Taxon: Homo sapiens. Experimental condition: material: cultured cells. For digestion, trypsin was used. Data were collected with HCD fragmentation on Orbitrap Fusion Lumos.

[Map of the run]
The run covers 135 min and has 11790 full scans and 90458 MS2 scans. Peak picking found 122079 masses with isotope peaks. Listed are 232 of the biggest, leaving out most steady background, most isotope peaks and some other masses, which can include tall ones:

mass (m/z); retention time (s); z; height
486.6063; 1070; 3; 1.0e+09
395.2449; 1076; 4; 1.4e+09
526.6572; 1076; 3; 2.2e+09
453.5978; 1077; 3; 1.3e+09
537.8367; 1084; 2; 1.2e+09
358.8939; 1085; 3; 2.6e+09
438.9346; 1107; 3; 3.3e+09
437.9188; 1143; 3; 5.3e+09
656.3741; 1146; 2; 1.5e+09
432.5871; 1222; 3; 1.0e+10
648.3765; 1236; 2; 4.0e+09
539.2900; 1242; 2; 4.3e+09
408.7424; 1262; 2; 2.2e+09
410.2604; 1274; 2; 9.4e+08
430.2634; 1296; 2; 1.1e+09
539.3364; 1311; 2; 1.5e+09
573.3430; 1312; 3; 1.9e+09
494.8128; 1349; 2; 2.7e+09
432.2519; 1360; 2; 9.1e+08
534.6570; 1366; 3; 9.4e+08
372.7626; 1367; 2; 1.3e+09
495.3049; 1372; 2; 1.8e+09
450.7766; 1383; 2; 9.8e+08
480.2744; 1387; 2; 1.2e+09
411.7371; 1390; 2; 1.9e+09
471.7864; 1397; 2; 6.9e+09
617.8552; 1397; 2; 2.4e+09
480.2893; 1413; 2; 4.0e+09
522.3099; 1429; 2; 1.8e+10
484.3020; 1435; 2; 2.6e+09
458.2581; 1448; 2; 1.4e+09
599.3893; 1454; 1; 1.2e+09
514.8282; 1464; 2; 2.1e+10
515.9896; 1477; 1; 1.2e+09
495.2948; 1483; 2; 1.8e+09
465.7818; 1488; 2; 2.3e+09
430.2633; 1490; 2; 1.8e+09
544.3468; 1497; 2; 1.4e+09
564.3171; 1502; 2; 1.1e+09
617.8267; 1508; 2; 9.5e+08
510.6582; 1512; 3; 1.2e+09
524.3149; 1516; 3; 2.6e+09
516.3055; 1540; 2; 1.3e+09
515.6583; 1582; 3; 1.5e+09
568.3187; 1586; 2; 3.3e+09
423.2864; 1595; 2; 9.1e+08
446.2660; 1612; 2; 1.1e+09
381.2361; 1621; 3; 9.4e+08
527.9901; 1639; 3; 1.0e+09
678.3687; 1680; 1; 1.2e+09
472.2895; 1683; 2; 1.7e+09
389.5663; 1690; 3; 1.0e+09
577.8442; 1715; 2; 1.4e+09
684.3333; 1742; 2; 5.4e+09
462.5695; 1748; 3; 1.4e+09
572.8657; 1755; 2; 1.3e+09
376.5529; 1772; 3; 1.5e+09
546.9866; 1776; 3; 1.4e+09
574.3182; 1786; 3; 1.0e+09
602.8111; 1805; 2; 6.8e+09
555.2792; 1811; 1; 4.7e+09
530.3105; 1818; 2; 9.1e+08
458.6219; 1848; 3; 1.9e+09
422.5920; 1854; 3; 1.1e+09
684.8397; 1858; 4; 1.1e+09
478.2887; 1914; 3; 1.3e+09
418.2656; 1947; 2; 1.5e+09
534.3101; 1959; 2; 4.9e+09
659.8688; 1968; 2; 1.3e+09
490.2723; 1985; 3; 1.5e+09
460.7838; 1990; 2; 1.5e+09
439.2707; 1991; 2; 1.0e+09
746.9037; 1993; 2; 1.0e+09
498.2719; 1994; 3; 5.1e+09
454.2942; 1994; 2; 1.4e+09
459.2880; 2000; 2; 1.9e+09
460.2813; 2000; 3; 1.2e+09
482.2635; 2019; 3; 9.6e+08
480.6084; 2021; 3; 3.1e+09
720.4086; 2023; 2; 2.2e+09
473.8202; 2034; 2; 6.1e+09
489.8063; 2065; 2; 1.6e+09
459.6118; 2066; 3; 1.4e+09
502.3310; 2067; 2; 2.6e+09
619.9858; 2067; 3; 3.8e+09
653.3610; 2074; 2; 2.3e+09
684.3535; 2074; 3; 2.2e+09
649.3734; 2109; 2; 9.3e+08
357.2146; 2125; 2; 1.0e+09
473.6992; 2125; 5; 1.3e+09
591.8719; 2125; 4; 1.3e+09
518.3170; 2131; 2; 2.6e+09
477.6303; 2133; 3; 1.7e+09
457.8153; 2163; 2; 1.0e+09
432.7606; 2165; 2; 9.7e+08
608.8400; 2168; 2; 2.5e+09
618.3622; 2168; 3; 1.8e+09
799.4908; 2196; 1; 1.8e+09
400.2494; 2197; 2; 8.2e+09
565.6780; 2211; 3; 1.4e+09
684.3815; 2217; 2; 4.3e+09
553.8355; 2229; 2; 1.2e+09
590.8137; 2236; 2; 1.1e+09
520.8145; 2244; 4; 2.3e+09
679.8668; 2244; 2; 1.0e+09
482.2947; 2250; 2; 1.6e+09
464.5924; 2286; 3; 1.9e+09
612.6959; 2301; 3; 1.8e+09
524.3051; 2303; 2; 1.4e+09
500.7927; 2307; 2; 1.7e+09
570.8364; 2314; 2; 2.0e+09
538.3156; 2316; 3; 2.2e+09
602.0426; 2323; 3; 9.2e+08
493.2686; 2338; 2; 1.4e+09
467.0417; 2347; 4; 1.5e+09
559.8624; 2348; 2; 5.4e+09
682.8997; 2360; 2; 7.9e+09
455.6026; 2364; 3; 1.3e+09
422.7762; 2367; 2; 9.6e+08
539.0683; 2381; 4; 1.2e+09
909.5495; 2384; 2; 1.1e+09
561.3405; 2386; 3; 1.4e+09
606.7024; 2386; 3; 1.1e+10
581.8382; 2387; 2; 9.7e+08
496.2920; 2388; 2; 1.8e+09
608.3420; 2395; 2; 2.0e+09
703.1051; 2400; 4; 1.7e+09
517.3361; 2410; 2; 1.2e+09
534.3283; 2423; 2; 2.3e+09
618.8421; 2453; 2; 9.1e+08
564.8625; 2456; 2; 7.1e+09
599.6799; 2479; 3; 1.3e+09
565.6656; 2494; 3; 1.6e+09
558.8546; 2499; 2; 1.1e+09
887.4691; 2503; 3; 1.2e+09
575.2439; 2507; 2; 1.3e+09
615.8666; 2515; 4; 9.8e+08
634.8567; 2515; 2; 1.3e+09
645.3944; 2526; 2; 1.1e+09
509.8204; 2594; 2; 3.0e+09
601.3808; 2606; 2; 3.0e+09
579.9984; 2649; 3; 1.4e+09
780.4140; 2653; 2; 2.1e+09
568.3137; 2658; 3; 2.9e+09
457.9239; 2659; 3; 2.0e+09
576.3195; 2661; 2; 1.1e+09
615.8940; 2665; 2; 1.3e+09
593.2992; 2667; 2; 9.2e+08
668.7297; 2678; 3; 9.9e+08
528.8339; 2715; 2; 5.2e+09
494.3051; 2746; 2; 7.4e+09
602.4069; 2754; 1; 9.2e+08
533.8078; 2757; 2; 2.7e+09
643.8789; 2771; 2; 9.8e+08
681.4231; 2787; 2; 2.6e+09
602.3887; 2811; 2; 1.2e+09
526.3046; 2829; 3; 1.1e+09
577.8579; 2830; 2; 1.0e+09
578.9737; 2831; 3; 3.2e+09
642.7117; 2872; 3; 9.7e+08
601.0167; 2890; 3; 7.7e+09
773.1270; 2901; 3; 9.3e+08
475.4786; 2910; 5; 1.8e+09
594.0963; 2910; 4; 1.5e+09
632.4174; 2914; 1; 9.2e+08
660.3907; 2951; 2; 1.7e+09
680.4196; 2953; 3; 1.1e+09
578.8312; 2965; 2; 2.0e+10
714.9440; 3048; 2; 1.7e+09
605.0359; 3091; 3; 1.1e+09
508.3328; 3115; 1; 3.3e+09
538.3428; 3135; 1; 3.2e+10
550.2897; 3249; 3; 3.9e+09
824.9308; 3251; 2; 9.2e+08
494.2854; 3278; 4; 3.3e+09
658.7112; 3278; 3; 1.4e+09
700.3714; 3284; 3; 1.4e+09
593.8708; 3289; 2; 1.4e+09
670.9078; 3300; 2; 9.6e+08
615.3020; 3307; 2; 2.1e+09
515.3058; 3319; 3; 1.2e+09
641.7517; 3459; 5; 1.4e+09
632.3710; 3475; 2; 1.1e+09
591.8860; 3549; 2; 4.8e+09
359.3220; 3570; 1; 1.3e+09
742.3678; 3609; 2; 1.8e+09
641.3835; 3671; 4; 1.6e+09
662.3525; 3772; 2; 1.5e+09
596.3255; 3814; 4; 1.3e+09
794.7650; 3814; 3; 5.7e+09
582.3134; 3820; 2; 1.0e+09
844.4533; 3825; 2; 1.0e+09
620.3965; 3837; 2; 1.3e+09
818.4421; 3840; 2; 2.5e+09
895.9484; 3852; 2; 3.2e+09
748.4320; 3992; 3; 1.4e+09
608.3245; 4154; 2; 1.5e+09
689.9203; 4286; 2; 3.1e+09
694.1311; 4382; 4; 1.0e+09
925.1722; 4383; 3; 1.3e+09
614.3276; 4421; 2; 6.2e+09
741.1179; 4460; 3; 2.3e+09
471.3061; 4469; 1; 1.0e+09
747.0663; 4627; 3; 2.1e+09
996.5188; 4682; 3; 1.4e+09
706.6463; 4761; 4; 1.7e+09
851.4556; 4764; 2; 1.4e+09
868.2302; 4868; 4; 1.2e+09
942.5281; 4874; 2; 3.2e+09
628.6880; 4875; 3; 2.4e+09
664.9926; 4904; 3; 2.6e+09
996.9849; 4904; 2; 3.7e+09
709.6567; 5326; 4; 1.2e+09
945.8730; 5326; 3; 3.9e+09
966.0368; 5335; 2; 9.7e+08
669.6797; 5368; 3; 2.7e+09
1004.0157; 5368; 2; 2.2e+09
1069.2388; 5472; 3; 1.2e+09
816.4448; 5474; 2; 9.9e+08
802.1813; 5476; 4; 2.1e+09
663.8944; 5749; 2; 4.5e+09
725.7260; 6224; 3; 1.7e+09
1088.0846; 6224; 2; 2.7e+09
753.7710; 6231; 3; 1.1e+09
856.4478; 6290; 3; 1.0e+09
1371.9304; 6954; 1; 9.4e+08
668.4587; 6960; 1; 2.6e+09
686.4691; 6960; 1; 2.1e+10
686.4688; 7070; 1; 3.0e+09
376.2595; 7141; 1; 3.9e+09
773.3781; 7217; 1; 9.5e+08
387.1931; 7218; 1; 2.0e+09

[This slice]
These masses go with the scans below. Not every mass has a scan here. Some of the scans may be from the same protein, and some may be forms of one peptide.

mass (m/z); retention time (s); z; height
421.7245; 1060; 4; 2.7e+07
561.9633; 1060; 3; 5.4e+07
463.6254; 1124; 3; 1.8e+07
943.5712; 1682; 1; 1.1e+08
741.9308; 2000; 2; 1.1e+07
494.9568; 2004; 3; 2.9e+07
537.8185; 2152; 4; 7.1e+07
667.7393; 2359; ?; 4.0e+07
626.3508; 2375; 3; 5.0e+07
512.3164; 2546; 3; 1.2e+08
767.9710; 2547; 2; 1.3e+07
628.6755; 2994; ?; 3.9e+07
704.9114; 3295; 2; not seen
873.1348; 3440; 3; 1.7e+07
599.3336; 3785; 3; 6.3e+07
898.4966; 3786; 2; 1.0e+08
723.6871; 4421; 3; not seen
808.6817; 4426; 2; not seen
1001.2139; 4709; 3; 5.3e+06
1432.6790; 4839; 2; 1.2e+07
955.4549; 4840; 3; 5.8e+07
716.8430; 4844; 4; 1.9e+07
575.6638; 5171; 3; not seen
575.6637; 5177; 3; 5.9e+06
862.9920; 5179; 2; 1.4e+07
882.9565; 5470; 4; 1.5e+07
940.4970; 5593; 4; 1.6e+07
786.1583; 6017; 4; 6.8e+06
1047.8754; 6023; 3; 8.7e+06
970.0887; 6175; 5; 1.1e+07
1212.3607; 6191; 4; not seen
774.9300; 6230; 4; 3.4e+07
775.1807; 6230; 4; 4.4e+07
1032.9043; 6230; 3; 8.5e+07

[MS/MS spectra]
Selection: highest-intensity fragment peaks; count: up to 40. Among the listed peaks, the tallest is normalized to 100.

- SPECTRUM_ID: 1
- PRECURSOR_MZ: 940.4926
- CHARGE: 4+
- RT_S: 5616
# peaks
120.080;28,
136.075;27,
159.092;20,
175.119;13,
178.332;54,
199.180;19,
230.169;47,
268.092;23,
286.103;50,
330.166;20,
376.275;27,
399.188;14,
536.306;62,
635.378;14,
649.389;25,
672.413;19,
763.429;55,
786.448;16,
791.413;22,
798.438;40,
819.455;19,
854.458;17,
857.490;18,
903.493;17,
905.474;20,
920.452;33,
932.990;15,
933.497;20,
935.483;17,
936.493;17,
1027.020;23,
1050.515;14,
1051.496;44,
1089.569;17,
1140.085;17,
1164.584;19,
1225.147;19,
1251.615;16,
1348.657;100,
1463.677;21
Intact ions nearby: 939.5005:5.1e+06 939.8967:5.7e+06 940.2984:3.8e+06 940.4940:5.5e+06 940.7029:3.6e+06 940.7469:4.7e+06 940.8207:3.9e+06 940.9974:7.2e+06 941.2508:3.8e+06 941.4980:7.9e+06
Annotation: 120.080 imm F, 136.075 imm Y, 159.092 imm W, 230.169 cleaved tag, 376.275 y1, 635.378 y3, 791.413 y11^2, 798.438 y4, 903.493 b7, 932.990 b13^2, 933.497 b13^2 isotope, 935.483 y5, 936.493 y5 isotope, 1050.515 y6, 1089.569 b8, 1140.085 b17^2, 1225.147 b19^2
Best hit: (+229.16)-SSSGLLEWESK(+229.16)SDALETLGFLN(+0.98)HYQMK(+229.16) (confidence 0.90)

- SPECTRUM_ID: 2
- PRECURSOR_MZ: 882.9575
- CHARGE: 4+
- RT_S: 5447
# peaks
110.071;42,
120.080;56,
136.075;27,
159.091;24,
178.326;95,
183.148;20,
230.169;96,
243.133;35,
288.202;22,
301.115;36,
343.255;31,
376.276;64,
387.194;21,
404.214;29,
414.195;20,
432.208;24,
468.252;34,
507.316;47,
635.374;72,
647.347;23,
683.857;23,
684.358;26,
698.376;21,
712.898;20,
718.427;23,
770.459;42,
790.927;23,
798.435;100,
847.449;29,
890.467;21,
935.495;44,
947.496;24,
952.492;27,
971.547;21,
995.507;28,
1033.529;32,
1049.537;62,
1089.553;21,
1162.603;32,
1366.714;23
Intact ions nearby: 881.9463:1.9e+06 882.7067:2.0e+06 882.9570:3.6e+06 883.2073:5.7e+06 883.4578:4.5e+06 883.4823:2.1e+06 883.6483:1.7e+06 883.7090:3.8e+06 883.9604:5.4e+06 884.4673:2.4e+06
Against scan 1, the neutral mass is about 230.14 Da lighter. Shared peaks include that scan's y1, y3, y4 and y5.
Annotation: 110.071 imm H, 120.080 imm F, 136.075 imm Y, 159.091 imm W, 230.169 cleaved tag, 243.133 internal LE, 301.115 b4-H2O, 376.276 y1, 404.214 a5, 414.195 b5-H2O, 432.208 b5, 468.252 y5^2, 507.316 y2, 635.374 y3, 683.857 y9^2, 684.358 y9^2 isotope, 790.927 y11^2, 798.435 y4, 847.449 y18^3, 890.467 y19^3, 935.495 y5, 947.496 y14^2, 952.492 y20^3, 995.507 y21^3, 1049.537 y6, 1162.603 y7, 1366.714 y9
Best hit: SSSGLLEWESK(+229.16)SDALETLGFLNHYQMK(+229.16) (confidence 0.99)

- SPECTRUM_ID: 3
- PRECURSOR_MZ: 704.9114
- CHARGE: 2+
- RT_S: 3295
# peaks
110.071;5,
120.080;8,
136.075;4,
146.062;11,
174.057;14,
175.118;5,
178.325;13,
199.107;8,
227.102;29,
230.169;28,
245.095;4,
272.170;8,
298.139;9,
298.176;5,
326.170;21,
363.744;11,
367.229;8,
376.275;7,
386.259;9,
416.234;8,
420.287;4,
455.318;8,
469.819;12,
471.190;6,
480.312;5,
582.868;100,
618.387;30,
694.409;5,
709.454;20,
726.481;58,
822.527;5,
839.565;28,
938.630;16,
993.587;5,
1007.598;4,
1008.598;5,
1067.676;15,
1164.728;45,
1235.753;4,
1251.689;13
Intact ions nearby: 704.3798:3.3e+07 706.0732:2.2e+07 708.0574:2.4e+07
Annotation: 146.062 a1, 174.057 b1, 175.118 y1, 199.107 internal PE-CO, 227.102 internal PE, 230.169 cleaved tag, 245.095 b2, 272.170 y2, 298.139 internal APE, 326.170 internal PEV, 420.287 y5^2, 455.318 internal PK(+229.16), 469.819 y6^2, 471.190 b4, 582.868 y8^2, 618.387 y9^2, 709.454 y4-NH3, 726.481 y4, 839.565 y5, 938.630 y6, 1067.676 y7, 1164.728 y8, 1235.753 y9
Best hit: (+42.01)-MAPEVLPK(+229.16)PR (confidence 0.99)

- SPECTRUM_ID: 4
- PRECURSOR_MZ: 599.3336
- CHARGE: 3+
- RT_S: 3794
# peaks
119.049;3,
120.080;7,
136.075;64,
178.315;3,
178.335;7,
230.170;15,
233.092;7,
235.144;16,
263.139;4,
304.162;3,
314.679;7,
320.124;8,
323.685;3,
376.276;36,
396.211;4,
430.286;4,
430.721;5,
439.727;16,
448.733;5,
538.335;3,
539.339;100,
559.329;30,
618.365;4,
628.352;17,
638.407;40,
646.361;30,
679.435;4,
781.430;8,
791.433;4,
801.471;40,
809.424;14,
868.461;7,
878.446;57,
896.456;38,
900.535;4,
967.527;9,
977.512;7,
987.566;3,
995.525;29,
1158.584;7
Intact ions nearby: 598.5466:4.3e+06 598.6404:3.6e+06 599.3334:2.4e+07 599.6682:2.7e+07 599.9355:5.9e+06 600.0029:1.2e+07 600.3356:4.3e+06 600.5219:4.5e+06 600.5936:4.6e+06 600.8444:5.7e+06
Annotation: 136.075 imm Y, 230.170 cleaved tag, 235.144 internal VY-CO, 263.139 internal VY, 314.679 b3-H2O^2, 323.685 b3^2, 376.276 y1, 396.211 b4-H2O^2, 430.286 b1, 439.727 b5-H2O^2, 448.733 b5^2, 539.339 y2, 559.329 b2, 618.365 a3, 628.352 b3-H2O, 638.407 y3, 646.361 b3, 781.430 a4, 801.471 y4, 809.424 b4, 868.461 a5, 878.446 b5-H2O, 896.456 b5, 900.535 y5, 967.527 a6, 977.512 b6-H2O, 987.566 y6, 995.525 b6, 1158.584 b7
Best hit: (+229.16)-K(+72.02)ESYSVYVYK(+229.16) (confidence 0.75)

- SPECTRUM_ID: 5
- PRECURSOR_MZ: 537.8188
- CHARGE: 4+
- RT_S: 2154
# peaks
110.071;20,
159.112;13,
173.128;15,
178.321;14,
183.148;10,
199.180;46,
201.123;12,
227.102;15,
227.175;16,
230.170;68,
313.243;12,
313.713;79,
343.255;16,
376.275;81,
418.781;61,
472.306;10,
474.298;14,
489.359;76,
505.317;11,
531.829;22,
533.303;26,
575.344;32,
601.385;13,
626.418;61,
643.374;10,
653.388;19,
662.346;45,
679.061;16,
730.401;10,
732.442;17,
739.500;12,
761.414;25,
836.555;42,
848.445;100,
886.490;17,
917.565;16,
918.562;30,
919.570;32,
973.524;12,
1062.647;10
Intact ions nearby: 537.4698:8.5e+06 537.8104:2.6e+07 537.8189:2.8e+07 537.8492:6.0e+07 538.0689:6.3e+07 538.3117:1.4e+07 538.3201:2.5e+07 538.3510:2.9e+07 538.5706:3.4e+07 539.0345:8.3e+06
Annotation: 110.071 imm H, 173.128 a2, 201.123 b2, 227.102 internal PE, 230.170 cleaved tag, 313.713 y3^2, 376.275 y1, 418.781 y5^2, 472.306 internal NK(+229.16), 474.298 y6-H2O^2, 489.359 y2, 531.829 y7^2, 575.344 y8^2, 601.385 internal K(+229.16)GVS, 626.418 y3, 643.374 internal GNNK(+229.16), 653.388 y10^2, 679.061 y15^3, 739.500 y4, 836.555 y5, 1062.647 y7
Best hit: ISGNNK(+229.16)GVSPEPIHLK(+229.16) (confidence 0.99)

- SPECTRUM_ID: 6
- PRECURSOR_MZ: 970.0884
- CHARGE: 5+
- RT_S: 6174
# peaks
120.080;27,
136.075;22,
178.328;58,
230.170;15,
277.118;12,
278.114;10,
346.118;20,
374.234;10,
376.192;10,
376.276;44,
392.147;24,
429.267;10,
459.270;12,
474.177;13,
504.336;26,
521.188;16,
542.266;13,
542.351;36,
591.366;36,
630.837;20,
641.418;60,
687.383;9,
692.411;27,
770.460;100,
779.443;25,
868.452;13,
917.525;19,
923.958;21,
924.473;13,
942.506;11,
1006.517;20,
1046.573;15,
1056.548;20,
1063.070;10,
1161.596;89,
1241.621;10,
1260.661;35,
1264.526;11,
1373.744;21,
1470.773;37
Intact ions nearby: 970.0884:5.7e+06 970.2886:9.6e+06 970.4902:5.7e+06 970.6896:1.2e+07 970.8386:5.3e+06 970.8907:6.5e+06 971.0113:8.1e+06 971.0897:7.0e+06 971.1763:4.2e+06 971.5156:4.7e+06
Annotation: 120.080 imm F, 136.075 imm Y, 230.170 cleaved tag, 277.118 internal EF, 278.114 internal NY, 346.118 internal AC(+57.02)N, 376.276 y1, 392.147 internal FED, 429.267 b2, 504.336 y2, 521.188 internal EFED, 542.351 b3, 591.366 y3, 641.418 b4, 692.411 y4, 770.460 b5, 779.443 y5, 868.452 y14^2, 917.525 b6, 942.506 y6, 1006.517 y16^2, 1046.573 b7, 1056.548 y7, 1063.070 y17^2, 1161.596 b8, 1241.621 y20^2, 1260.661 b9, 1373.744 b10, 1470.773 y11
Best hit: (+229.16)-QALVEFEDVLGAC(+57.02)NAVNYAADNQIYIAGHPAFVNYSTSQK(+229.16) (confidence 0.99)

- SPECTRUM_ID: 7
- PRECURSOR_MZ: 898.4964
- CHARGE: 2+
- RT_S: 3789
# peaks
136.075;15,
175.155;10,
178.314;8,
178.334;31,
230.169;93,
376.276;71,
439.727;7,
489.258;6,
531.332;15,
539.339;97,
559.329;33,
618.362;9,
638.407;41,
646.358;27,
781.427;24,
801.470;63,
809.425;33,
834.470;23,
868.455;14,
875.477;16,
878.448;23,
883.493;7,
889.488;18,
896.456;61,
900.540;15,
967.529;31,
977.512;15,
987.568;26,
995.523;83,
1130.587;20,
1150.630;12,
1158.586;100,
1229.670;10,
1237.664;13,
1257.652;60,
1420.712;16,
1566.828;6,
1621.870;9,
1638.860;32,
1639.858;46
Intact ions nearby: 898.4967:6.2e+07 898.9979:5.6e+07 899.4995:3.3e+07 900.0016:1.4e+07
Annotation: 136.075 imm Y, 230.169 cleaved tag, 376.276 y1, 439.727 b5-H2O^2, 489.258 b6-H2O^2, 531.332 a2, 539.339 y2, 559.329 b2, 618.362 a3, 638.407 y3, 646.358 b3, 781.427 a4, 801.470 y4, 809.425 b4, 868.455 a5, 878.448 b5-H2O, 889.488 p-H2O^2, 896.456 b5, 900.540 y5, 967.529 a6, 977.512 b6-H2O, 987.568 y6, 995.523 b6, 1130.587 a7, 1150.630 y7, 1158.586 b7, 1237.664 y8, 1257.652 b8, 1420.712 b9
Best hit: (+229.16)-K(+72.02)ESYSVYVYK(+229.16) (confidence 0.75)

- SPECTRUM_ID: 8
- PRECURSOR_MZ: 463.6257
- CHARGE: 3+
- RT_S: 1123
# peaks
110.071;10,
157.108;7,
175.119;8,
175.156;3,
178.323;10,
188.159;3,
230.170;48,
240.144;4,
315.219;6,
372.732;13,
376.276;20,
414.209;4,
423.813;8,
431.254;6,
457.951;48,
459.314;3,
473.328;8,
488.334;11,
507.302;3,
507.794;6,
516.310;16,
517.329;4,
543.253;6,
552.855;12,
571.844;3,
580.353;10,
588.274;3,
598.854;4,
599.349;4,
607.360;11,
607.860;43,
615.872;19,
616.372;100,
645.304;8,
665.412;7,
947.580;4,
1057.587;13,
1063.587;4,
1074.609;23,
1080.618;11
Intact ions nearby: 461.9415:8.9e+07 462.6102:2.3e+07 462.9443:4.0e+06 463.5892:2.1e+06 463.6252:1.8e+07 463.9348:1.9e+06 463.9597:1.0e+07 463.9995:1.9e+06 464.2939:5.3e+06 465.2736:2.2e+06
Annotation: 230.170 cleaved tag, 376.276 y1, 414.209 b3, 423.813 y3^2, 457.951 p-NH3^3, 488.334 y4^2, 507.302 b6^2, 543.253 b4, 552.855 y5^2
Best hit: RQEEIK(+229.16)K(+229.16) (confidence 0.70)

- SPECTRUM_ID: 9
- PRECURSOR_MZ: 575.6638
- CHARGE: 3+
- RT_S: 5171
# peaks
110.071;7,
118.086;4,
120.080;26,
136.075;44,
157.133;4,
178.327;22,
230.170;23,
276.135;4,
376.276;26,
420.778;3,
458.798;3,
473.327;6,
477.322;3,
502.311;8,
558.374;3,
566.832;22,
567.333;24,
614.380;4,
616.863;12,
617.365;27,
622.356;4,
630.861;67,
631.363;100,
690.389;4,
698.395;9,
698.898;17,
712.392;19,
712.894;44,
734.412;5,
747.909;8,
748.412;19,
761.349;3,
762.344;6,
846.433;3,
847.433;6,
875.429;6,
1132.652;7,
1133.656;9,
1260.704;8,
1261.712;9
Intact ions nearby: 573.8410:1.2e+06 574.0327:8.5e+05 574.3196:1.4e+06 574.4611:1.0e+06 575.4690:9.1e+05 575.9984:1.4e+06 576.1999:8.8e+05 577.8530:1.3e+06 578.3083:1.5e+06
Annotation: 118.086 y1, 136.075 imm Y, 230.170 cleaved tag, 420.778 b5^2, 502.311 b6^2, 566.832 b7^2, 567.333 b7^2 isotope, 614.380 b3, 630.861 b8^2, 631.363 b8^2 isotope, 712.392 b9^2, 747.909 b10^2, 1132.652 b7, 1133.656 b7 isotope, 1260.704 b8, 1261.712 b8 isotope
Best hit: (+229.16)-IRDLLYEQYAIV (confidence 0.99)

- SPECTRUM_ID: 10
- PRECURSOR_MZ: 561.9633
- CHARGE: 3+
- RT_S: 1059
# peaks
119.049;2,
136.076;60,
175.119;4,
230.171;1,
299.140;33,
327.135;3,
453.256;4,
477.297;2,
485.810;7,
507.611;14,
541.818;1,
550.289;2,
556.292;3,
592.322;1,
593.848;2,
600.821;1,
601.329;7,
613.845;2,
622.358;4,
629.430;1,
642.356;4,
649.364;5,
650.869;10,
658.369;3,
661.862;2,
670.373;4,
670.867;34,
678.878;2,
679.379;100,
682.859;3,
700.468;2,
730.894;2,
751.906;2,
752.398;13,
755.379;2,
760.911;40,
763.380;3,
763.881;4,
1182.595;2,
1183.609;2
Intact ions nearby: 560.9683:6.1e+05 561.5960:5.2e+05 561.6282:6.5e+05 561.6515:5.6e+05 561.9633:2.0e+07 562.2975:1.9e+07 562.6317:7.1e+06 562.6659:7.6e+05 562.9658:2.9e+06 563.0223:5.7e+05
Annotation: 136.076 imm Y, 175.119 y1, 230.171 cleaved tag, 299.140 a2, 327.135 b2, 453.256 y12^3, 477.297 y7-NH3^2, 485.810 y7^2, 507.611 y13^3, 541.818 y8-NH3^2, 556.292 p-NH3^3, 593.848 y9^2, 613.845 y10-NH3^2, 622.358 y10^2, 629.430 y3, 642.356 y11-NH3^2, 650.869 y11^2, 670.373 y12-H2O^2, 670.867 y12-NH3^2, 679.379 y12^2, 700.468 y4, 751.906 y13-H2O^2, 752.398 y13-NH3^2, 760.911 y13^2
Best hit: YYGGGSEGGRAPK(+229.16)R (confidence 0.99)

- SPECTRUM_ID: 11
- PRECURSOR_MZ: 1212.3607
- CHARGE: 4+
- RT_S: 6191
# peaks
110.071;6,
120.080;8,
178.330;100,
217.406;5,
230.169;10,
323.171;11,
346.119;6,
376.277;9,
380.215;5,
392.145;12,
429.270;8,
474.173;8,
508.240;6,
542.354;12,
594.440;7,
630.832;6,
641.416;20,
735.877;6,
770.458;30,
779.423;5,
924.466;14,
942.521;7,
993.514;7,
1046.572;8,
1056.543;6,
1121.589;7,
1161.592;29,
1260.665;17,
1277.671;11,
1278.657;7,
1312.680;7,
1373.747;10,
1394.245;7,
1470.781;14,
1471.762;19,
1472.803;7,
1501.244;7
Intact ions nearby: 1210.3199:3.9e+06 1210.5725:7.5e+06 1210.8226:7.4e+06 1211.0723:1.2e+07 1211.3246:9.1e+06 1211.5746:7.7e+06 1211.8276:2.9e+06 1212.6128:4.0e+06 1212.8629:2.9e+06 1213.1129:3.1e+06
The same neutral mass as scan 6, at another charge and at about the same time. The peaks in common include that scan's b7, b8, b9, b10, y1, y6, y7 and y11.
Annotation: 110.071 imm H, 120.080 imm F, 230.169 cleaved tag, 346.119 internal AC(+57.02)N, 376.277 y1, 392.145 internal FED, 429.270 b2, 542.354 b3, 641.416 b4, 770.458 b5, 942.521 y6, 1046.572 b7, 1056.543 y7, 1161.592 b8, 1260.665 b9, 1312.680 y22^2, 1373.747 b10, 1470.781 y11
Best hit: (+229.16)-QALVEFEDVLGAC(+57.02)NAVNYAADNQIYIAGHPAFVNYSTSQK(+229.16) (confidence 0.90)

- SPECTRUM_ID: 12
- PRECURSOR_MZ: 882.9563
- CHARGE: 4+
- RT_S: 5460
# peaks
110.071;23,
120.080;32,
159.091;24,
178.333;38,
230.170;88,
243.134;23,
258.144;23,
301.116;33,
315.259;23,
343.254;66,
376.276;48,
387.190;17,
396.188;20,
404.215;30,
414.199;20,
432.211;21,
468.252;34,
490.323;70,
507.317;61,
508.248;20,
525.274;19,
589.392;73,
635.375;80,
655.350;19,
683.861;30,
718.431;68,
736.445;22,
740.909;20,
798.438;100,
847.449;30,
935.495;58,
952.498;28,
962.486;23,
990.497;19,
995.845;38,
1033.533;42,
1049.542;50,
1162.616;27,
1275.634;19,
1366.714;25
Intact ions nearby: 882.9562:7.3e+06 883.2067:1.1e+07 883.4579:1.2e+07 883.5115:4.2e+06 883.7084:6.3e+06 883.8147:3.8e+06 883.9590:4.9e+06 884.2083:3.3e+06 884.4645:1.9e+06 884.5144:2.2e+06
Same precursor as scan 2 and at about the same time. Recurring here: scan 2's y4, y5, y5^2, y6, y7, y9, y9^2 and y20^3.
Annotation: 110.071 imm H, 120.080 imm F, 159.091 imm W, 230.170 cleaved tag, 243.134 internal LE, 258.144 internal SGL, 301.116 b4-H2O, 376.276 y1, 387.190 internal SDAL, 404.215 a5, 414.199 b5-H2O, 432.211 b5, 468.252 y5^2, 507.317 y2, 525.274 y6^2, 635.375 y3, 655.350 y8^2, 683.861 y9^2, 798.438 y4, 935.495 y5, 952.498 y20^3, 1049.542 y6, 1162.616 y7, 1366.714 y9
Best hit: SSSGLLEWESK(+229.16)SDALETLGFLNHYQMK(+229.16) (confidence 0.90)

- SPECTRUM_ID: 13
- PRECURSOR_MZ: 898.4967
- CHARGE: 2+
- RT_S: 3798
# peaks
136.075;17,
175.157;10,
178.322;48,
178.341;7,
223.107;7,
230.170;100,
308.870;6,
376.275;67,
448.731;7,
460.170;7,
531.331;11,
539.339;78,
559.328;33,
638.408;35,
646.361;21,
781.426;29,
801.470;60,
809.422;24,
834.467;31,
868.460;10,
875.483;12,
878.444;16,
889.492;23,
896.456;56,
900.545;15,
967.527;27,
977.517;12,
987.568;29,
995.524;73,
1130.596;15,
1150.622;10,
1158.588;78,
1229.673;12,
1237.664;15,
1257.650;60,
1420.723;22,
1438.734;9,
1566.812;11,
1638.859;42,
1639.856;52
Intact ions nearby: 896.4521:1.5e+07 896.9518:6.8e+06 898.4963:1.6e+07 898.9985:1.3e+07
Annotation: 136.075 imm Y, 230.170 cleaved tag, 376.275 y1, 448.731 b5^2, 531.331 a2, 539.339 y2, 559.328 b2, 638.408 y3, 646.361 b3, 781.426 a4, 801.470 y4, 809.422 b4, 868.460 a5, 878.444 b5-H2O, 889.492 p-H2O^2, 896.456 b5, 900.545 y5, 967.527 a6, 977.517 b6-H2O, 987.568 y6, 995.524 b6, 1130.596 a7, 1158.588 b7, 1237.664 y8, 1257.650 b8, 1420.723 b9
Best hit: (+229.16)-K(+72.02)ESYSVYVYK(+229.16) (confidence 0.75)

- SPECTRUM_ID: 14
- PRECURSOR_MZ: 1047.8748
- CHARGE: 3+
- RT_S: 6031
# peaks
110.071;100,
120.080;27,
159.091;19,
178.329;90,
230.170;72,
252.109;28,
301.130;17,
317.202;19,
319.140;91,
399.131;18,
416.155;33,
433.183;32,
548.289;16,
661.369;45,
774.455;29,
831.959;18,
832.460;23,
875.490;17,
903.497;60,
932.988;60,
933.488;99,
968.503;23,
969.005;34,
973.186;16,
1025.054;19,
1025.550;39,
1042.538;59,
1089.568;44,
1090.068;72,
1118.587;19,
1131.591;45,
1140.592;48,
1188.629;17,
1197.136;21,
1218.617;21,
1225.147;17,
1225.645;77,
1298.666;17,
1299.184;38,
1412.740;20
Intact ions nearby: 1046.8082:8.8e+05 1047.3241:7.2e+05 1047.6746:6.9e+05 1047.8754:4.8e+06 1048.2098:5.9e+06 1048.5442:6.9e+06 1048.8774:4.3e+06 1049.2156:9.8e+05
Relative to scan 1, the neutral mass is about 617.34 Da lighter. Shared peaks include that scan's b7, b8, b13^2 and b19^2. Moved by the same mass: that scan's y6 to 433.183 (y3 here).
Annotation: 110.071 imm H, 120.080 imm F, 159.091 imm W, 230.170 cleaved tag, 252.109 internal NH, 301.130 y2-H2O, 317.202 b1, 319.140 y2, 416.155 y3-NH3, 433.183 y3, 548.289 b4, 661.369 b5, 774.455 b6, 831.959 b11^2, 832.460 b11^2 isotope, 903.497 b7, 932.988 b13^2, 933.488 b13^2 isotope, 968.503 b14^2, 969.005 b14^2 isotope, 1025.054 b15^2, 1025.550 b15^2 isotope, 1089.568 b8, 1131.591 b17-NH3^2, 1218.617 b9, 1225.147 b19^2, 1298.666 b20^2
Best hit: (+229.16)-SSSGLLEWESK(+229.16)SDALETLGFLNHY (confidence 0.99)

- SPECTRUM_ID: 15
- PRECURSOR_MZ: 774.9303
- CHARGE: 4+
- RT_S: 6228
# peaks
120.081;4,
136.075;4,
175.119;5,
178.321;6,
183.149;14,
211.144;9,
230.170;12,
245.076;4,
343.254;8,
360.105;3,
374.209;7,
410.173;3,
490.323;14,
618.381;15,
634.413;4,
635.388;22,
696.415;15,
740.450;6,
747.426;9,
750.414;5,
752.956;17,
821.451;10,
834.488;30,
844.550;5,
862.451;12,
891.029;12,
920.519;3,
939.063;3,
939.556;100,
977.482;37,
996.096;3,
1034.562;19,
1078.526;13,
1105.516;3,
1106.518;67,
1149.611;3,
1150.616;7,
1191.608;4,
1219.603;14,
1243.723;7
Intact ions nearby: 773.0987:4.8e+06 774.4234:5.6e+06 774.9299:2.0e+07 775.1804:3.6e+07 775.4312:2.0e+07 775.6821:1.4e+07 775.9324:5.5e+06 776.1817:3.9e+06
Annotation: 120.081 imm F, 136.075 imm Y, 175.119 y1, 183.149 internal IP-CO, 211.144 internal IP, 230.170 cleaved tag, 245.076 internal ED, 343.254 b1, 360.105 internal EDD, 374.209 internal PLY, 490.323 b2, 618.381 b3, 634.413 internal YLK(+229.16), 635.388 y5, 696.415 y11^2, 747.426 b4, 750.414 y6, 752.956 y12^2, 821.451 y7, 834.488 y13^2, 844.550 internal PLYLK(+229.16), 862.451 b5, 891.029 y14^2, 920.519 y8, 939.556 y15^2, 977.482 b6, 996.096 y16^2, 1034.562 y10, 1078.526 a7, 1106.518 b7, 1191.608 a8, 1219.603 b8
Best hit: (+229.16)-LFQEDDEIPLYLK(+229.16)GGVADALLYR (confidence 0.99)

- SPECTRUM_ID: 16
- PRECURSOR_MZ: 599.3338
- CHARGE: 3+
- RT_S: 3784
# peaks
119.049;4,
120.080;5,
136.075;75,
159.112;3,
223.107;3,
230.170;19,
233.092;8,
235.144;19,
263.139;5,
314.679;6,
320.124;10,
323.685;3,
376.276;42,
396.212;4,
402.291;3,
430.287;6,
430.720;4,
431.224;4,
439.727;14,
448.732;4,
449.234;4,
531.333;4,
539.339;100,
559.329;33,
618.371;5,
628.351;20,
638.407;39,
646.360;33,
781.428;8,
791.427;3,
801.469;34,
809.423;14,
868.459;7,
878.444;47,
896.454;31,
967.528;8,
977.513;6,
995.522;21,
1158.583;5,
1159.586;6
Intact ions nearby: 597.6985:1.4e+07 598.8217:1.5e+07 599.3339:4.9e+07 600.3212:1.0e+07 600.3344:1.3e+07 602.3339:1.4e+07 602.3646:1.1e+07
Annotation: 136.075 imm Y, 230.170 cleaved tag, 235.144 internal VY-CO, 263.139 internal VY, 314.679 b3-H2O^2, 323.685 b3^2, 376.276 y1, 396.212 b4-H2O^2, 402.291 a1, 430.287 b1, 439.727 b5-H2O^2, 448.732 b5^2, 449.234 b5^2 isotope, 531.333 a2, 539.339 y2, 559.329 b2, 618.371 a3, 628.351 b3-H2O, 638.407 y3, 646.360 b3, 781.428 a4, 801.469 y4, 809.423 b4, 868.459 a5, 878.444 b5-H2O, 896.454 b5, 967.528 a6, 977.513 b6-H2O, 995.522 b6, 1158.583 b7, 1159.586 b7 isotope
Best hit: (+229.16)-K(+72.02)ESYSVYVYK(+229.16) (confidence 0.75)

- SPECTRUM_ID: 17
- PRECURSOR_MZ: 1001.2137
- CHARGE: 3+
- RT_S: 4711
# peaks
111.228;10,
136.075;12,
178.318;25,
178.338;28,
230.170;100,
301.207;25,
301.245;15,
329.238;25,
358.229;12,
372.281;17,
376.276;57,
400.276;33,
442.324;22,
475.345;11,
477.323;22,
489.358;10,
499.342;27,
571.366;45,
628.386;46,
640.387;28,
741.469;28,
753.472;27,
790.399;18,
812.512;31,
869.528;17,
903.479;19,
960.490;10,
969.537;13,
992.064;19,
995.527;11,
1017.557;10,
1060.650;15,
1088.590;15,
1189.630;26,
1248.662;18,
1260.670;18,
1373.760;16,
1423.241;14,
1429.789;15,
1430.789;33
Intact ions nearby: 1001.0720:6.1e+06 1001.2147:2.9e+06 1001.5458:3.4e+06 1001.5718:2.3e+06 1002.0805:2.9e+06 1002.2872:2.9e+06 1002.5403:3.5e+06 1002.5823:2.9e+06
Annotation: 230.170 cleaved tag, 358.229 b1, 376.276 y1, 475.345 y2, 790.399 b5, 903.479 b6, 960.490 b7, 1017.557 y7, 1088.590 y8
Best hit: (+229.16)-QMTEAIGPSTIRDLAVAGPEMQVK(+229.16) isolated at M+1 (confidence 0.90)

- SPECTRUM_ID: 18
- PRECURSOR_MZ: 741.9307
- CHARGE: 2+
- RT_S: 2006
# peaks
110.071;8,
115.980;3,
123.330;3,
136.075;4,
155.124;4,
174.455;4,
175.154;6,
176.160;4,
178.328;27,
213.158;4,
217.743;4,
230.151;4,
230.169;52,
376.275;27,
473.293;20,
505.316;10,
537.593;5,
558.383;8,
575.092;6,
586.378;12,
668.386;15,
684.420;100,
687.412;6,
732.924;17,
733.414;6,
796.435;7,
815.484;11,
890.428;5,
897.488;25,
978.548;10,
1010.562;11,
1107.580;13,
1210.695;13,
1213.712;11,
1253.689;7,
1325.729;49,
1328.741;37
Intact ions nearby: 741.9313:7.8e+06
Annotation: 136.075 imm Y, 230.169 cleaved tag, 376.275 y1, 473.293 b2, 505.316 y2, 558.383 a3, 586.378 b3, 668.386 y3, 684.420 y7^2, 732.924 p-H2O^2, 733.414 p-NH3^2, 796.435 y4, 815.484 b5, 897.488 y5, 978.548 b6, 1010.562 y6, 1107.580 b7
Best hit: DK(+229.16)ITQYEK(+229.16) (confidence 0.99)

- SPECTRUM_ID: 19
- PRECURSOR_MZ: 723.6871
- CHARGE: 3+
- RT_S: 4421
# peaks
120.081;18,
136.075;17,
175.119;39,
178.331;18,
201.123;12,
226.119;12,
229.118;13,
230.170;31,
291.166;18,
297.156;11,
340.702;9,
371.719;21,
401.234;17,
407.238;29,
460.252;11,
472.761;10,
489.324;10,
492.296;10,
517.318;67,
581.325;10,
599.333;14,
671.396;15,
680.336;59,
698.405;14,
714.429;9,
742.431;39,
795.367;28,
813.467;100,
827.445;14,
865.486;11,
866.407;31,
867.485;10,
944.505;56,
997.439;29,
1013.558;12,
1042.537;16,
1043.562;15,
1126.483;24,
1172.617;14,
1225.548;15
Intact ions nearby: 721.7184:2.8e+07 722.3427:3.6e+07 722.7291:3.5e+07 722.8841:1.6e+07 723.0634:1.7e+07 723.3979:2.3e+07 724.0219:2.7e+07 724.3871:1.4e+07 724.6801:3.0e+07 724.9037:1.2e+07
Annotation: 136.075 imm Y, 175.119 y1, 201.123 internal VE-CO, 226.119 internal PGA, 229.118 internal VE, 230.170 cleaved tag, 297.156 internal PGAA, 371.719 b5^2, 407.238 b6^2, 460.252 y4, 472.761 b7^2, 489.324 a2, 517.318 b2, 671.396 b4, 680.336 y6, 742.431 b5, 795.367 y7, 813.467 b6, 866.407 y8, 944.505 b7, 997.439 y9, 1126.483 y10, 1172.617 b9, 1225.548 y11
Best hit: (+229.16)-SK(+72.02)PGAAMVEMADGYAVDR (confidence 0.75)

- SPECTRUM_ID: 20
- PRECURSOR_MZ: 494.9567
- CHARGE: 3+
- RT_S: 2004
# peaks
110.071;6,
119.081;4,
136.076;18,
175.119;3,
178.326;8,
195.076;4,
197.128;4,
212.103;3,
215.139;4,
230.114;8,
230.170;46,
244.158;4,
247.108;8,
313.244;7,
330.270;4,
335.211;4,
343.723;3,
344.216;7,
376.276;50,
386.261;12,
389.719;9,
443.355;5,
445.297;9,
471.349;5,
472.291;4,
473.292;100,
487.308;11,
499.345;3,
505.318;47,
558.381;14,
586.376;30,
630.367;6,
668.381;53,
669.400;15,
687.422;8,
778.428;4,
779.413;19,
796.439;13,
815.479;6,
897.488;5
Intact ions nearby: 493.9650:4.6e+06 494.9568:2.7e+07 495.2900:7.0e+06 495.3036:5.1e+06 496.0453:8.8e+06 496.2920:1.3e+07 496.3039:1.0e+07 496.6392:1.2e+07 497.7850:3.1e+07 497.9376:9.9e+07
Same neutral mass as scan 18, at another charge and at about the same time. The peaks in common include that scan's b2, b3, b5, y1, y2, y3, y4 and y5.
Annotation: 136.076 imm Y, 197.128 internal IT-H2O, 212.103 internal TQ-H2O, 215.139 internal IT, 230.114 internal TQ, 230.170 cleaved tag, 244.158 y2-H2O^2, 335.211 b4-H2O^2, 344.216 b4^2, 376.276 y1, 389.719 y4-H2O^2, 443.355 internal K(+229.16)I-CO, 445.297 a2, 471.349 internal K(+229.16)I, 473.292 b2, 487.308 y2-H2O, 505.318 y2, 558.381 a3, 586.376 b3, 668.381 y3, 687.422 b4, 778.428 y4-H2O, 779.413 y4-NH3, 796.439 y4, 815.479 b5, 897.488 y5
Best hit: DK(+229.16)ITQYEK(+229.16) (confidence 0.99)

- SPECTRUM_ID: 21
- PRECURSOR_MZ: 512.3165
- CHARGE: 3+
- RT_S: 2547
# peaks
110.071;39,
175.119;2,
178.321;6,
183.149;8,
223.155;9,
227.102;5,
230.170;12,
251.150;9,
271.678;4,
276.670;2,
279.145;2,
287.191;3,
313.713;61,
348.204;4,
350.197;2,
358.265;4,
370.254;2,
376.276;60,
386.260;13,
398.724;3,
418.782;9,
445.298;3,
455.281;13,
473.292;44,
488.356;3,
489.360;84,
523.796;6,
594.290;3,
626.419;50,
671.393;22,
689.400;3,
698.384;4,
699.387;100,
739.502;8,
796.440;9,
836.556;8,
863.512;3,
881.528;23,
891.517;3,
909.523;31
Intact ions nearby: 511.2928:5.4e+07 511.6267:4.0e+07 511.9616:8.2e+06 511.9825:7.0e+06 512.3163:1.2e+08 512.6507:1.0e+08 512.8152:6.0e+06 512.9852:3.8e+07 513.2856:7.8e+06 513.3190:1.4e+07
Against scan 5, the neutral mass is about 613.32 Da lighter. Shared peaks include that scan's y1, y2, y3, y3^2, y4, y5 and y5^2.
Annotation: 110.071 imm H, 223.155 internal IH-CO, 227.102 internal PE, 230.170 cleaved tag, 251.150 internal IH, 287.191 b1, 313.713 y3^2, 348.204 internal PIH, 358.265 a2, 370.254 y4^2, 376.276 y1, 386.260 b2, 418.782 y5^2, 445.298 a3, 455.281 b3-H2O, 473.292 b3, 489.360 y2, 523.796 b8^2, 626.419 y3, 671.393 a5, 699.387 b5, 739.502 y4, 796.440 b6, 836.556 y5, 881.528 a7, 891.517 b7-H2O, 909.523 b7
Best hit: (+229.16)-GVSPEPIHLK(+229.16) (confidence 0.99)

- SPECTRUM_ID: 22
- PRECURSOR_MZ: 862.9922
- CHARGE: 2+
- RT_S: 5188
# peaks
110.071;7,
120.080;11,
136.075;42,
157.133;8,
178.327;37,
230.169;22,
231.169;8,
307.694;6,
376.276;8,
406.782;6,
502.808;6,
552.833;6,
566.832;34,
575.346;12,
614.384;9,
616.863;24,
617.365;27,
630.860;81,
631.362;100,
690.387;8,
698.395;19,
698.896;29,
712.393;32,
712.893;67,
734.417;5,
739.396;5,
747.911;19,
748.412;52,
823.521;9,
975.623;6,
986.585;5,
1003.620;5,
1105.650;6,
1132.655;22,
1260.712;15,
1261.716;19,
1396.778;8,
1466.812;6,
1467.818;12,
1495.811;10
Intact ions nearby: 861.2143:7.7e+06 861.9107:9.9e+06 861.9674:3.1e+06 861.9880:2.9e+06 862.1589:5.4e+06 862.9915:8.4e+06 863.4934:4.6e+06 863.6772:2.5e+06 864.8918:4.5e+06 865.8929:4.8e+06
Same neutral mass as scan 9, in a different charge state and at about the same time. The peaks in common include scan 9's b3, b7, b7^2, b8, b8^2, b9^2 and b10^2.
Annotation: 136.075 imm Y, 230.169 cleaved tag, 231.169 y2, 566.832 b7^2, 614.384 b3, 630.860 b8^2, 631.362 b8^2 isotope, 712.393 b9^2, 739.396 b10-NH3^2, 747.911 b10^2, 823.521 b5-NH3, 975.623 a6, 986.585 b6-NH3, 1003.620 b6, 1132.655 b7, 1260.712 b8, 1261.716 b8 isotope
Best hit: (+229.16)-IRDLLYEQYAIV (confidence 0.99)

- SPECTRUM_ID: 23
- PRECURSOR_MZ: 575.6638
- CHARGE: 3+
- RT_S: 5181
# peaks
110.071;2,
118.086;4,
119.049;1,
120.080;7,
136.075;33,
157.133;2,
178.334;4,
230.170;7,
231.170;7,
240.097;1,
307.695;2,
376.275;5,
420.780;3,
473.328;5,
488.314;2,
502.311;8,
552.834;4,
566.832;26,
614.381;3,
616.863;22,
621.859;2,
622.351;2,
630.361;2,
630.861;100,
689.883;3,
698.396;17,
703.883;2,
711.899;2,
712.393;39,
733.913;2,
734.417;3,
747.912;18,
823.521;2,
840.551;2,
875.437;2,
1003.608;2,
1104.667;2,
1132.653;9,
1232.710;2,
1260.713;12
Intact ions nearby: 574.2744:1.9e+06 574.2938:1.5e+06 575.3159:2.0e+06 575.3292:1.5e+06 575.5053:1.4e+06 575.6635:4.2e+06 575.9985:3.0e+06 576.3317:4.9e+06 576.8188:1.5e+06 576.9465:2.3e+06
Same precursor as scan 9 and at about the same time. Recurring here: scan 9's b6^2, b7, b7^2, b8, b8^2, b9^2, b10^2 and y1.
Annotation: 118.086 y1, 136.075 imm Y, 230.170 cleaved tag, 231.170 y2, 307.695 b3^2, 420.780 b5^2, 502.311 b6^2, 566.832 b7^2, 614.381 b3, 621.859 b8-H2O^2, 622.351 b8-NH3^2, 630.861 b8^2, 703.883 b9-NH3^2, 712.393 b9^2, 747.912 b10^2, 823.521 b5-NH3, 840.551 b5, 1003.608 b6, 1104.667 a7, 1132.653 b7, 1260.713 b8
Best hit: (+229.16)-IRDLLYEQYAIV (confidence 0.99)

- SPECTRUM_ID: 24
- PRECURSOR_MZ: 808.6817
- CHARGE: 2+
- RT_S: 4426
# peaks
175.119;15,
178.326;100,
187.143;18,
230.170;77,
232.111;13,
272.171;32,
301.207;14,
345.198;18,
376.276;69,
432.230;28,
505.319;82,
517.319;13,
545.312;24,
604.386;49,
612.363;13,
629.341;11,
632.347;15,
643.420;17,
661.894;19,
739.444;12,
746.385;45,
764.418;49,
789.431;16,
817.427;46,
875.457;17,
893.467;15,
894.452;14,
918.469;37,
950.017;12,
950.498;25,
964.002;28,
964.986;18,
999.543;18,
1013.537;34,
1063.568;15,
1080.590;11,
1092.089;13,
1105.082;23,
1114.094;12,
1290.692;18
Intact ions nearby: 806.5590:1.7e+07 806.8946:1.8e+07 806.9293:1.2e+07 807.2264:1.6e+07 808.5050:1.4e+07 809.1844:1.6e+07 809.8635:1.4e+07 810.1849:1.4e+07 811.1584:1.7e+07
Annotation: no ion series assigned
Best hit: unassigned

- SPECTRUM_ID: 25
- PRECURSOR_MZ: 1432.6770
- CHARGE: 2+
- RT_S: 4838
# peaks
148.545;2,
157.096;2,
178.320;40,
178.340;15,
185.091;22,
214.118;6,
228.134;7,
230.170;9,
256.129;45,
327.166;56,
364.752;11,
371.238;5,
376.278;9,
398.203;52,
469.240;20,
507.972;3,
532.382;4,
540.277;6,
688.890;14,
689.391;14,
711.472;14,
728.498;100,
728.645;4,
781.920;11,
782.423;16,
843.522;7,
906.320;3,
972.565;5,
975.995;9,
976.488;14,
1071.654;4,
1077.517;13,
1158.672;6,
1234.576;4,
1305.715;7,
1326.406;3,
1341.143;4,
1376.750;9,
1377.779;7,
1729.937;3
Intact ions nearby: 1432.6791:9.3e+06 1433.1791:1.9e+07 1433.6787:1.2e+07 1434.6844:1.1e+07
Annotation: 157.096 a2, 185.091 b2, 214.118 internal AAA, 228.134 a3, 230.170 cleaved tag, 256.129 b3, 327.166 b4, 376.278 y1, 398.203 b5, 469.240 b6, 532.382 y2, 540.277 b7, 711.472 y4-NH3, 728.498 y4, 843.522 y5, 972.565 y6, 975.995 y15^2, 976.488 y15^2 isotope, 1158.672 y8, 1305.715 y9, 1376.750 y10
Best hit: (+42.01)-AAAAAAAGDSDSWDADAFSVEDPVRK(+229.16) (confidence 0.99)

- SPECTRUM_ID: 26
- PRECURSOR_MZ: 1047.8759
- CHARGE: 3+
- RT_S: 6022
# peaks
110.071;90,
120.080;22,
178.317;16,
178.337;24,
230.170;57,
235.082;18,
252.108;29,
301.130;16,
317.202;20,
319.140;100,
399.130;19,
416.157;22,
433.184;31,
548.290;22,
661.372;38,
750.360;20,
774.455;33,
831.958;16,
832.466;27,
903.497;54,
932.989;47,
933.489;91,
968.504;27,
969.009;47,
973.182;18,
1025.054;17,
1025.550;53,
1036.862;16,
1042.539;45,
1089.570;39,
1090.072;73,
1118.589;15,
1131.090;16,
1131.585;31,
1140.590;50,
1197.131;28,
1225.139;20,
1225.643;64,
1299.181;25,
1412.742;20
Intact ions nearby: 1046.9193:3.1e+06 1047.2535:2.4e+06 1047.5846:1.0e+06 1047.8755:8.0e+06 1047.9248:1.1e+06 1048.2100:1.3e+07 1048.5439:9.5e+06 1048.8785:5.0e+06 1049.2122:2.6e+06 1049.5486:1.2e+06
The same precursor as scan 14 and at about the same time. The peaks in common include that scan's b8, b11^2, b13^2, b14^2, b15^2, b19^2, y2 and y3.
Annotation: 110.071 imm H, 120.080 imm F, 230.170 cleaved tag, 252.108 internal NH, 301.130 y2-H2O, 317.202 b1, 319.140 y2, 416.157 y3-NH3, 433.184 y3, 548.290 b4, 661.372 b5, 750.360 y6, 774.455 b6, 831.958 b11^2, 832.466 b11^2 isotope, 903.497 b7, 932.989 b13^2, 933.489 b13^2 isotope, 968.504 b14^2, 969.009 b14^2 isotope, 1025.054 b15^2, 1089.570 b8, 1131.090 b17-H2O^2, 1131.585 b17-NH3^2, 1225.139 b19^2
Best hit: (+229.16)-SSSGLLEWESK(+229.16)SDALETLGFLNHY (confidence 0.99)

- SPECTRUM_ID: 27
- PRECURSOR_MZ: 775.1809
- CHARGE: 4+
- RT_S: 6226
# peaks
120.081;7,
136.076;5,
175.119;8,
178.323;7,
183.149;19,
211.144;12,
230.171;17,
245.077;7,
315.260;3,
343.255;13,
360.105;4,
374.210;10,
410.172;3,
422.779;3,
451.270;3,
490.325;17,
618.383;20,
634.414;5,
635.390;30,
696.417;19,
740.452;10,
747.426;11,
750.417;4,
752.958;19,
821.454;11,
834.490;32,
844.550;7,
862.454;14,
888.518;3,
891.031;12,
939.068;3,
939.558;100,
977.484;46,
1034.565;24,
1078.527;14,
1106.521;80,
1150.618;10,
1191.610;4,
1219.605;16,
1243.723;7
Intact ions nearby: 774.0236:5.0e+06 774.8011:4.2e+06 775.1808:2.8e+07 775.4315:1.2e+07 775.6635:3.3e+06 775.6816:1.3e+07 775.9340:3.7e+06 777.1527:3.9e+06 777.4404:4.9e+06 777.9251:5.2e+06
Annotation: 120.081 imm F, 136.076 imm Y, 175.119 y1, 183.149 internal IP-CO, 211.144 internal IP, 230.171 cleaved tag, 245.077 internal ED, 315.260 a1, 343.255 b1, 360.105 internal EDD, 374.210 internal PLY, 451.270 y3, 490.325 b2, 618.383 b3, 634.414 internal YLK(+229.16), 635.390 y5, 696.417 y11^2, 747.426 b4, 750.417 y6, 752.958 y12^2, 821.454 y7, 834.490 y13^2, 844.550 internal PLYLK(+229.16), 862.454 b5, 891.031 y14^2, 939.558 y15^2, 977.484 b6, 1034.565 y10, 1078.527 a7, 1106.521 b7, 1191.610 a8, 1219.605 b8
Best hit: (+229.16)-LFQEDDEIPLYLK(+229.16)GGVADALLYR isolated at M+1 (confidence 0.99)

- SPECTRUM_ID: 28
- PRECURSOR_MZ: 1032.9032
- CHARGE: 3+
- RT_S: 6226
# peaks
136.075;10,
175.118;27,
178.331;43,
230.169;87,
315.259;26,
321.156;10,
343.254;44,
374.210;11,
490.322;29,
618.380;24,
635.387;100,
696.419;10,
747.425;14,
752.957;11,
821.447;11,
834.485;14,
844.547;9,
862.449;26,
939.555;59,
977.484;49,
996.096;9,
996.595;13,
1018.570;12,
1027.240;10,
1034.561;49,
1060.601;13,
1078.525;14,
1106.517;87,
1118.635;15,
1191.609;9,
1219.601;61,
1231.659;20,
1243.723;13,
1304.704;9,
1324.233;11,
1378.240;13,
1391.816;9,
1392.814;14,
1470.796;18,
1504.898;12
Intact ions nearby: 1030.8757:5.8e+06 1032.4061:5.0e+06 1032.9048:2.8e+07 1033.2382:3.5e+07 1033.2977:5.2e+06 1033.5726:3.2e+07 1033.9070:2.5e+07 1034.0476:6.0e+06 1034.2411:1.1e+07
Same neutral mass as scan 15, at another charge and at about the same time. Shared peaks include scan 15's y5, y7, y10, y11^2, y12^2, y13^2, y15^2 and y16^2.
Annotation: 136.075 imm Y, 175.118 y1, 230.169 cleaved tag, 315.259 a1, 321.156 y2-NH3, 343.254 b1, 490.322 b2, 618.380 b3, 635.387 y5, 696.419 y11^2, 747.425 b4, 752.957 y12^2, 821.447 y7, 834.485 y13^2, 844.547 internal PLYLK(+229.16), 862.449 b5, 939.555 y15^2, 977.484 b6, 996.096 y16^2, 996.595 y16^2 isotope, 1034.561 y10, 1078.525 a7, 1106.517 b7, 1191.609 a8, 1219.601 b8, 1231.659 b18^2, 1391.816 y11, 1392.814 y11 isotope, 1504.898 y12
Best hit: (+229.16)-LFQEDDEIPLYLK(+229.16)GGVADALLYR (confidence 0.99)

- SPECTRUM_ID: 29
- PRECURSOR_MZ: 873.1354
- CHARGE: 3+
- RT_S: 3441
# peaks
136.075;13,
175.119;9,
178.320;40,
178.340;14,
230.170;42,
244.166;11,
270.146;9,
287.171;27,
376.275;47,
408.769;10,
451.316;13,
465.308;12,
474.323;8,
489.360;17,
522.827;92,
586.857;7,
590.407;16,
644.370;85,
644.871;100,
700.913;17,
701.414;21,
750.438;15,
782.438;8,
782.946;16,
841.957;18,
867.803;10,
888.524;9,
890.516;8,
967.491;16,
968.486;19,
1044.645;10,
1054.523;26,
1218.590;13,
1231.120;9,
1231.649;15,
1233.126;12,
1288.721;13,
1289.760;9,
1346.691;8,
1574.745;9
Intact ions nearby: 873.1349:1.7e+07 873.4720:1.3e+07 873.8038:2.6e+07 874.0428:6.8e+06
Annotation: 136.075 imm Y, 230.170 cleaved tag, 376.275 y1, 408.769 b4^2, 465.308 b5^2, 489.360 y2, 522.827 b6^2, 586.857 b8^2, 590.407 y3, 644.370 b9^2, 644.871 b9^2 isotope, 700.913 b10^2, 701.414 b10^2 isotope, 750.438 y4, 782.438 b11^2, 967.491 y6, 968.486 y6 isotope, 1044.645 b6, 1054.523 y7
Best hit: (+229.16)-AK(+229.16)ASLN(+0.98)GADIYSGC(+57.02)C(+57.02)TLK(+229.16) (confidence 0.99)

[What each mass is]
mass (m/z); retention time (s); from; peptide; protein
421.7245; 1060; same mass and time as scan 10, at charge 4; YYGGGSEGGRAPK(+229.16)R; HNRNPL
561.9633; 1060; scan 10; YYGGGSEGGRAPK(+229.16)R; HNRNPL
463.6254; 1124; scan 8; RQEEIK(+229.16)K(+229.16) (uncertain); EIF3J, if the peptide is right
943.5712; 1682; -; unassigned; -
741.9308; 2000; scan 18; DK(+229.16)ITQYEK(+229.16); EIF3J
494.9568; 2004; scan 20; DK(+229.16)ITQYEK(+229.16); EIF3J
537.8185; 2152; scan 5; ISGNNK(+229.16)GVSPEPIHLK(+229.16); DNM1L
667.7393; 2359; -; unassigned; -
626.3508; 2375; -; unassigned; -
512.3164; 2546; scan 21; (+229.16)-GVSPEPIHLK(+229.16); DNM1L
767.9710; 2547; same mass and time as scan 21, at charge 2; (+229.16)-GVSPEPIHLK(+229.16); DNM1L
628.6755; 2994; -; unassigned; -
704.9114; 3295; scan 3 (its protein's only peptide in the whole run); (+42.01)-MAPEVLPK(+229.16)PR; COX6C (rests on one peptide)
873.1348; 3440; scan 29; (+229.16)-AK(+229.16)ASLN(+0.98)GADIYSGC(+57.02)C(+57.02)TLK(+229.16); HNRNPL
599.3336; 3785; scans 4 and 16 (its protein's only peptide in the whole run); (+229.16)-K(+72.02)ESYSVYVYK(+229.16) (uncertain); H2BC12 (or a close relative), if the peptide is right (rests on one peptide)
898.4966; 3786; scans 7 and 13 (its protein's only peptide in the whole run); (+229.16)-K(+72.02)ESYSVYVYK(+229.16) (uncertain); H2BC12 (or a close relative), if the peptide is right (rests on one peptide)
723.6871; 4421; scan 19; (+229.16)-SK(+72.02)PGAAMVEMADGYAVDR (uncertain); HNRNPL, if the peptide is right
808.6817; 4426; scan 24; unassigned; -
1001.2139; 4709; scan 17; (+229.16)-QMTEAIGPSTIRDLAVAGPEMQVK(+229.16) isolated at M+1; MVP
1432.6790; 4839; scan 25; (+42.01)-AAAAAAAGDSDSWDADAFSVEDPVRK(+229.16); EIF3J
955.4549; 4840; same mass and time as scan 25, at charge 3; (+42.01)-AAAAAAAGDSDSWDADAFSVEDPVRK(+229.16); EIF3J
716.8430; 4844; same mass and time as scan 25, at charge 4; (+42.01)-AAAAAAAGDSDSWDADAFSVEDPVRK(+229.16); EIF3J
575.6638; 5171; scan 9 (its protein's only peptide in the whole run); (+229.16)-IRDLLYEQYAIV; CPSF2 (rests on one peptide)
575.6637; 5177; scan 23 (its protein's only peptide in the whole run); (+229.16)-IRDLLYEQYAIV; CPSF2 (rests on one peptide)
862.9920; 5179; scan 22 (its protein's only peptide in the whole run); (+229.16)-IRDLLYEQYAIV; CPSF2 (rests on one peptide)
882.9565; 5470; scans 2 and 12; SSSGLLEWESK(+229.16)SDALETLGFLNHYQMK(+229.16); HNRNPL
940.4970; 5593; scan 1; (+229.16)-SSSGLLEWESK(+229.16)SDALETLGFLN(+0.98)HYQMK(+229.16); HNRNPL
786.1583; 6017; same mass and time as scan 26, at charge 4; (+229.16)-SSSGLLEWESK(+229.16)SDALETLGFLNHY; HNRNPL
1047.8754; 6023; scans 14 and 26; (+229.16)-SSSGLLEWESK(+229.16)SDALETLGFLNHY; HNRNPL
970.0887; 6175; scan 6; (+229.16)-QALVEFEDVLGAC(+57.02)NAVNYAADNQIYIAGHPAFVNYSTSQK(+229.16); HNRNPL
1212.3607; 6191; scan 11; (+229.16)-QALVEFEDVLGAC(+57.02)NAVNYAADNQIYIAGHPAFVNYSTSQK(+229.16); HNRNPL
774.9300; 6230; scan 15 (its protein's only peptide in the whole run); (+229.16)-LFQEDDEIPLYLK(+229.16)GGVADALLYR; COX7A2 (rests on one peptide)
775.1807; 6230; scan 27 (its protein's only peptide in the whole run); (+229.16)-LFQEDDEIPLYLK(+229.16)GGVADALLYR isolated at M+1; COX7A2 (rests on one peptide)
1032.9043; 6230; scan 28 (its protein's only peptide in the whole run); (+229.16)-LFQEDDEIPLYLK(+229.16)GGVADALLYR; COX7A2 (rests on one peptide)

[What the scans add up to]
- Scans 1, 2, 6, 10, 11, 12, 14, 26 and 29: 5 peptides of Heterogeneous nuclear ribonucleoprotein L (HNRNPL, P14866). These scans cover residues 47-60, 139-178, 247-264 and 542-568 of its 589 residues. Scan 19 may belong here too.
- Scans 5 and 21: 2 peptides of Dynamin-1-like protein (DNM1L, O00429). These scans cover residues 118-133 of its 736 residues.
- Scans 18, 20 and 25: 2 peptides of Eukaryotic translation initiation factor 3 subunit J (EIF3J, O75822). These scans cover residues 2-27 and 165-172 of its 258 residues. Scan 8 may belong here too.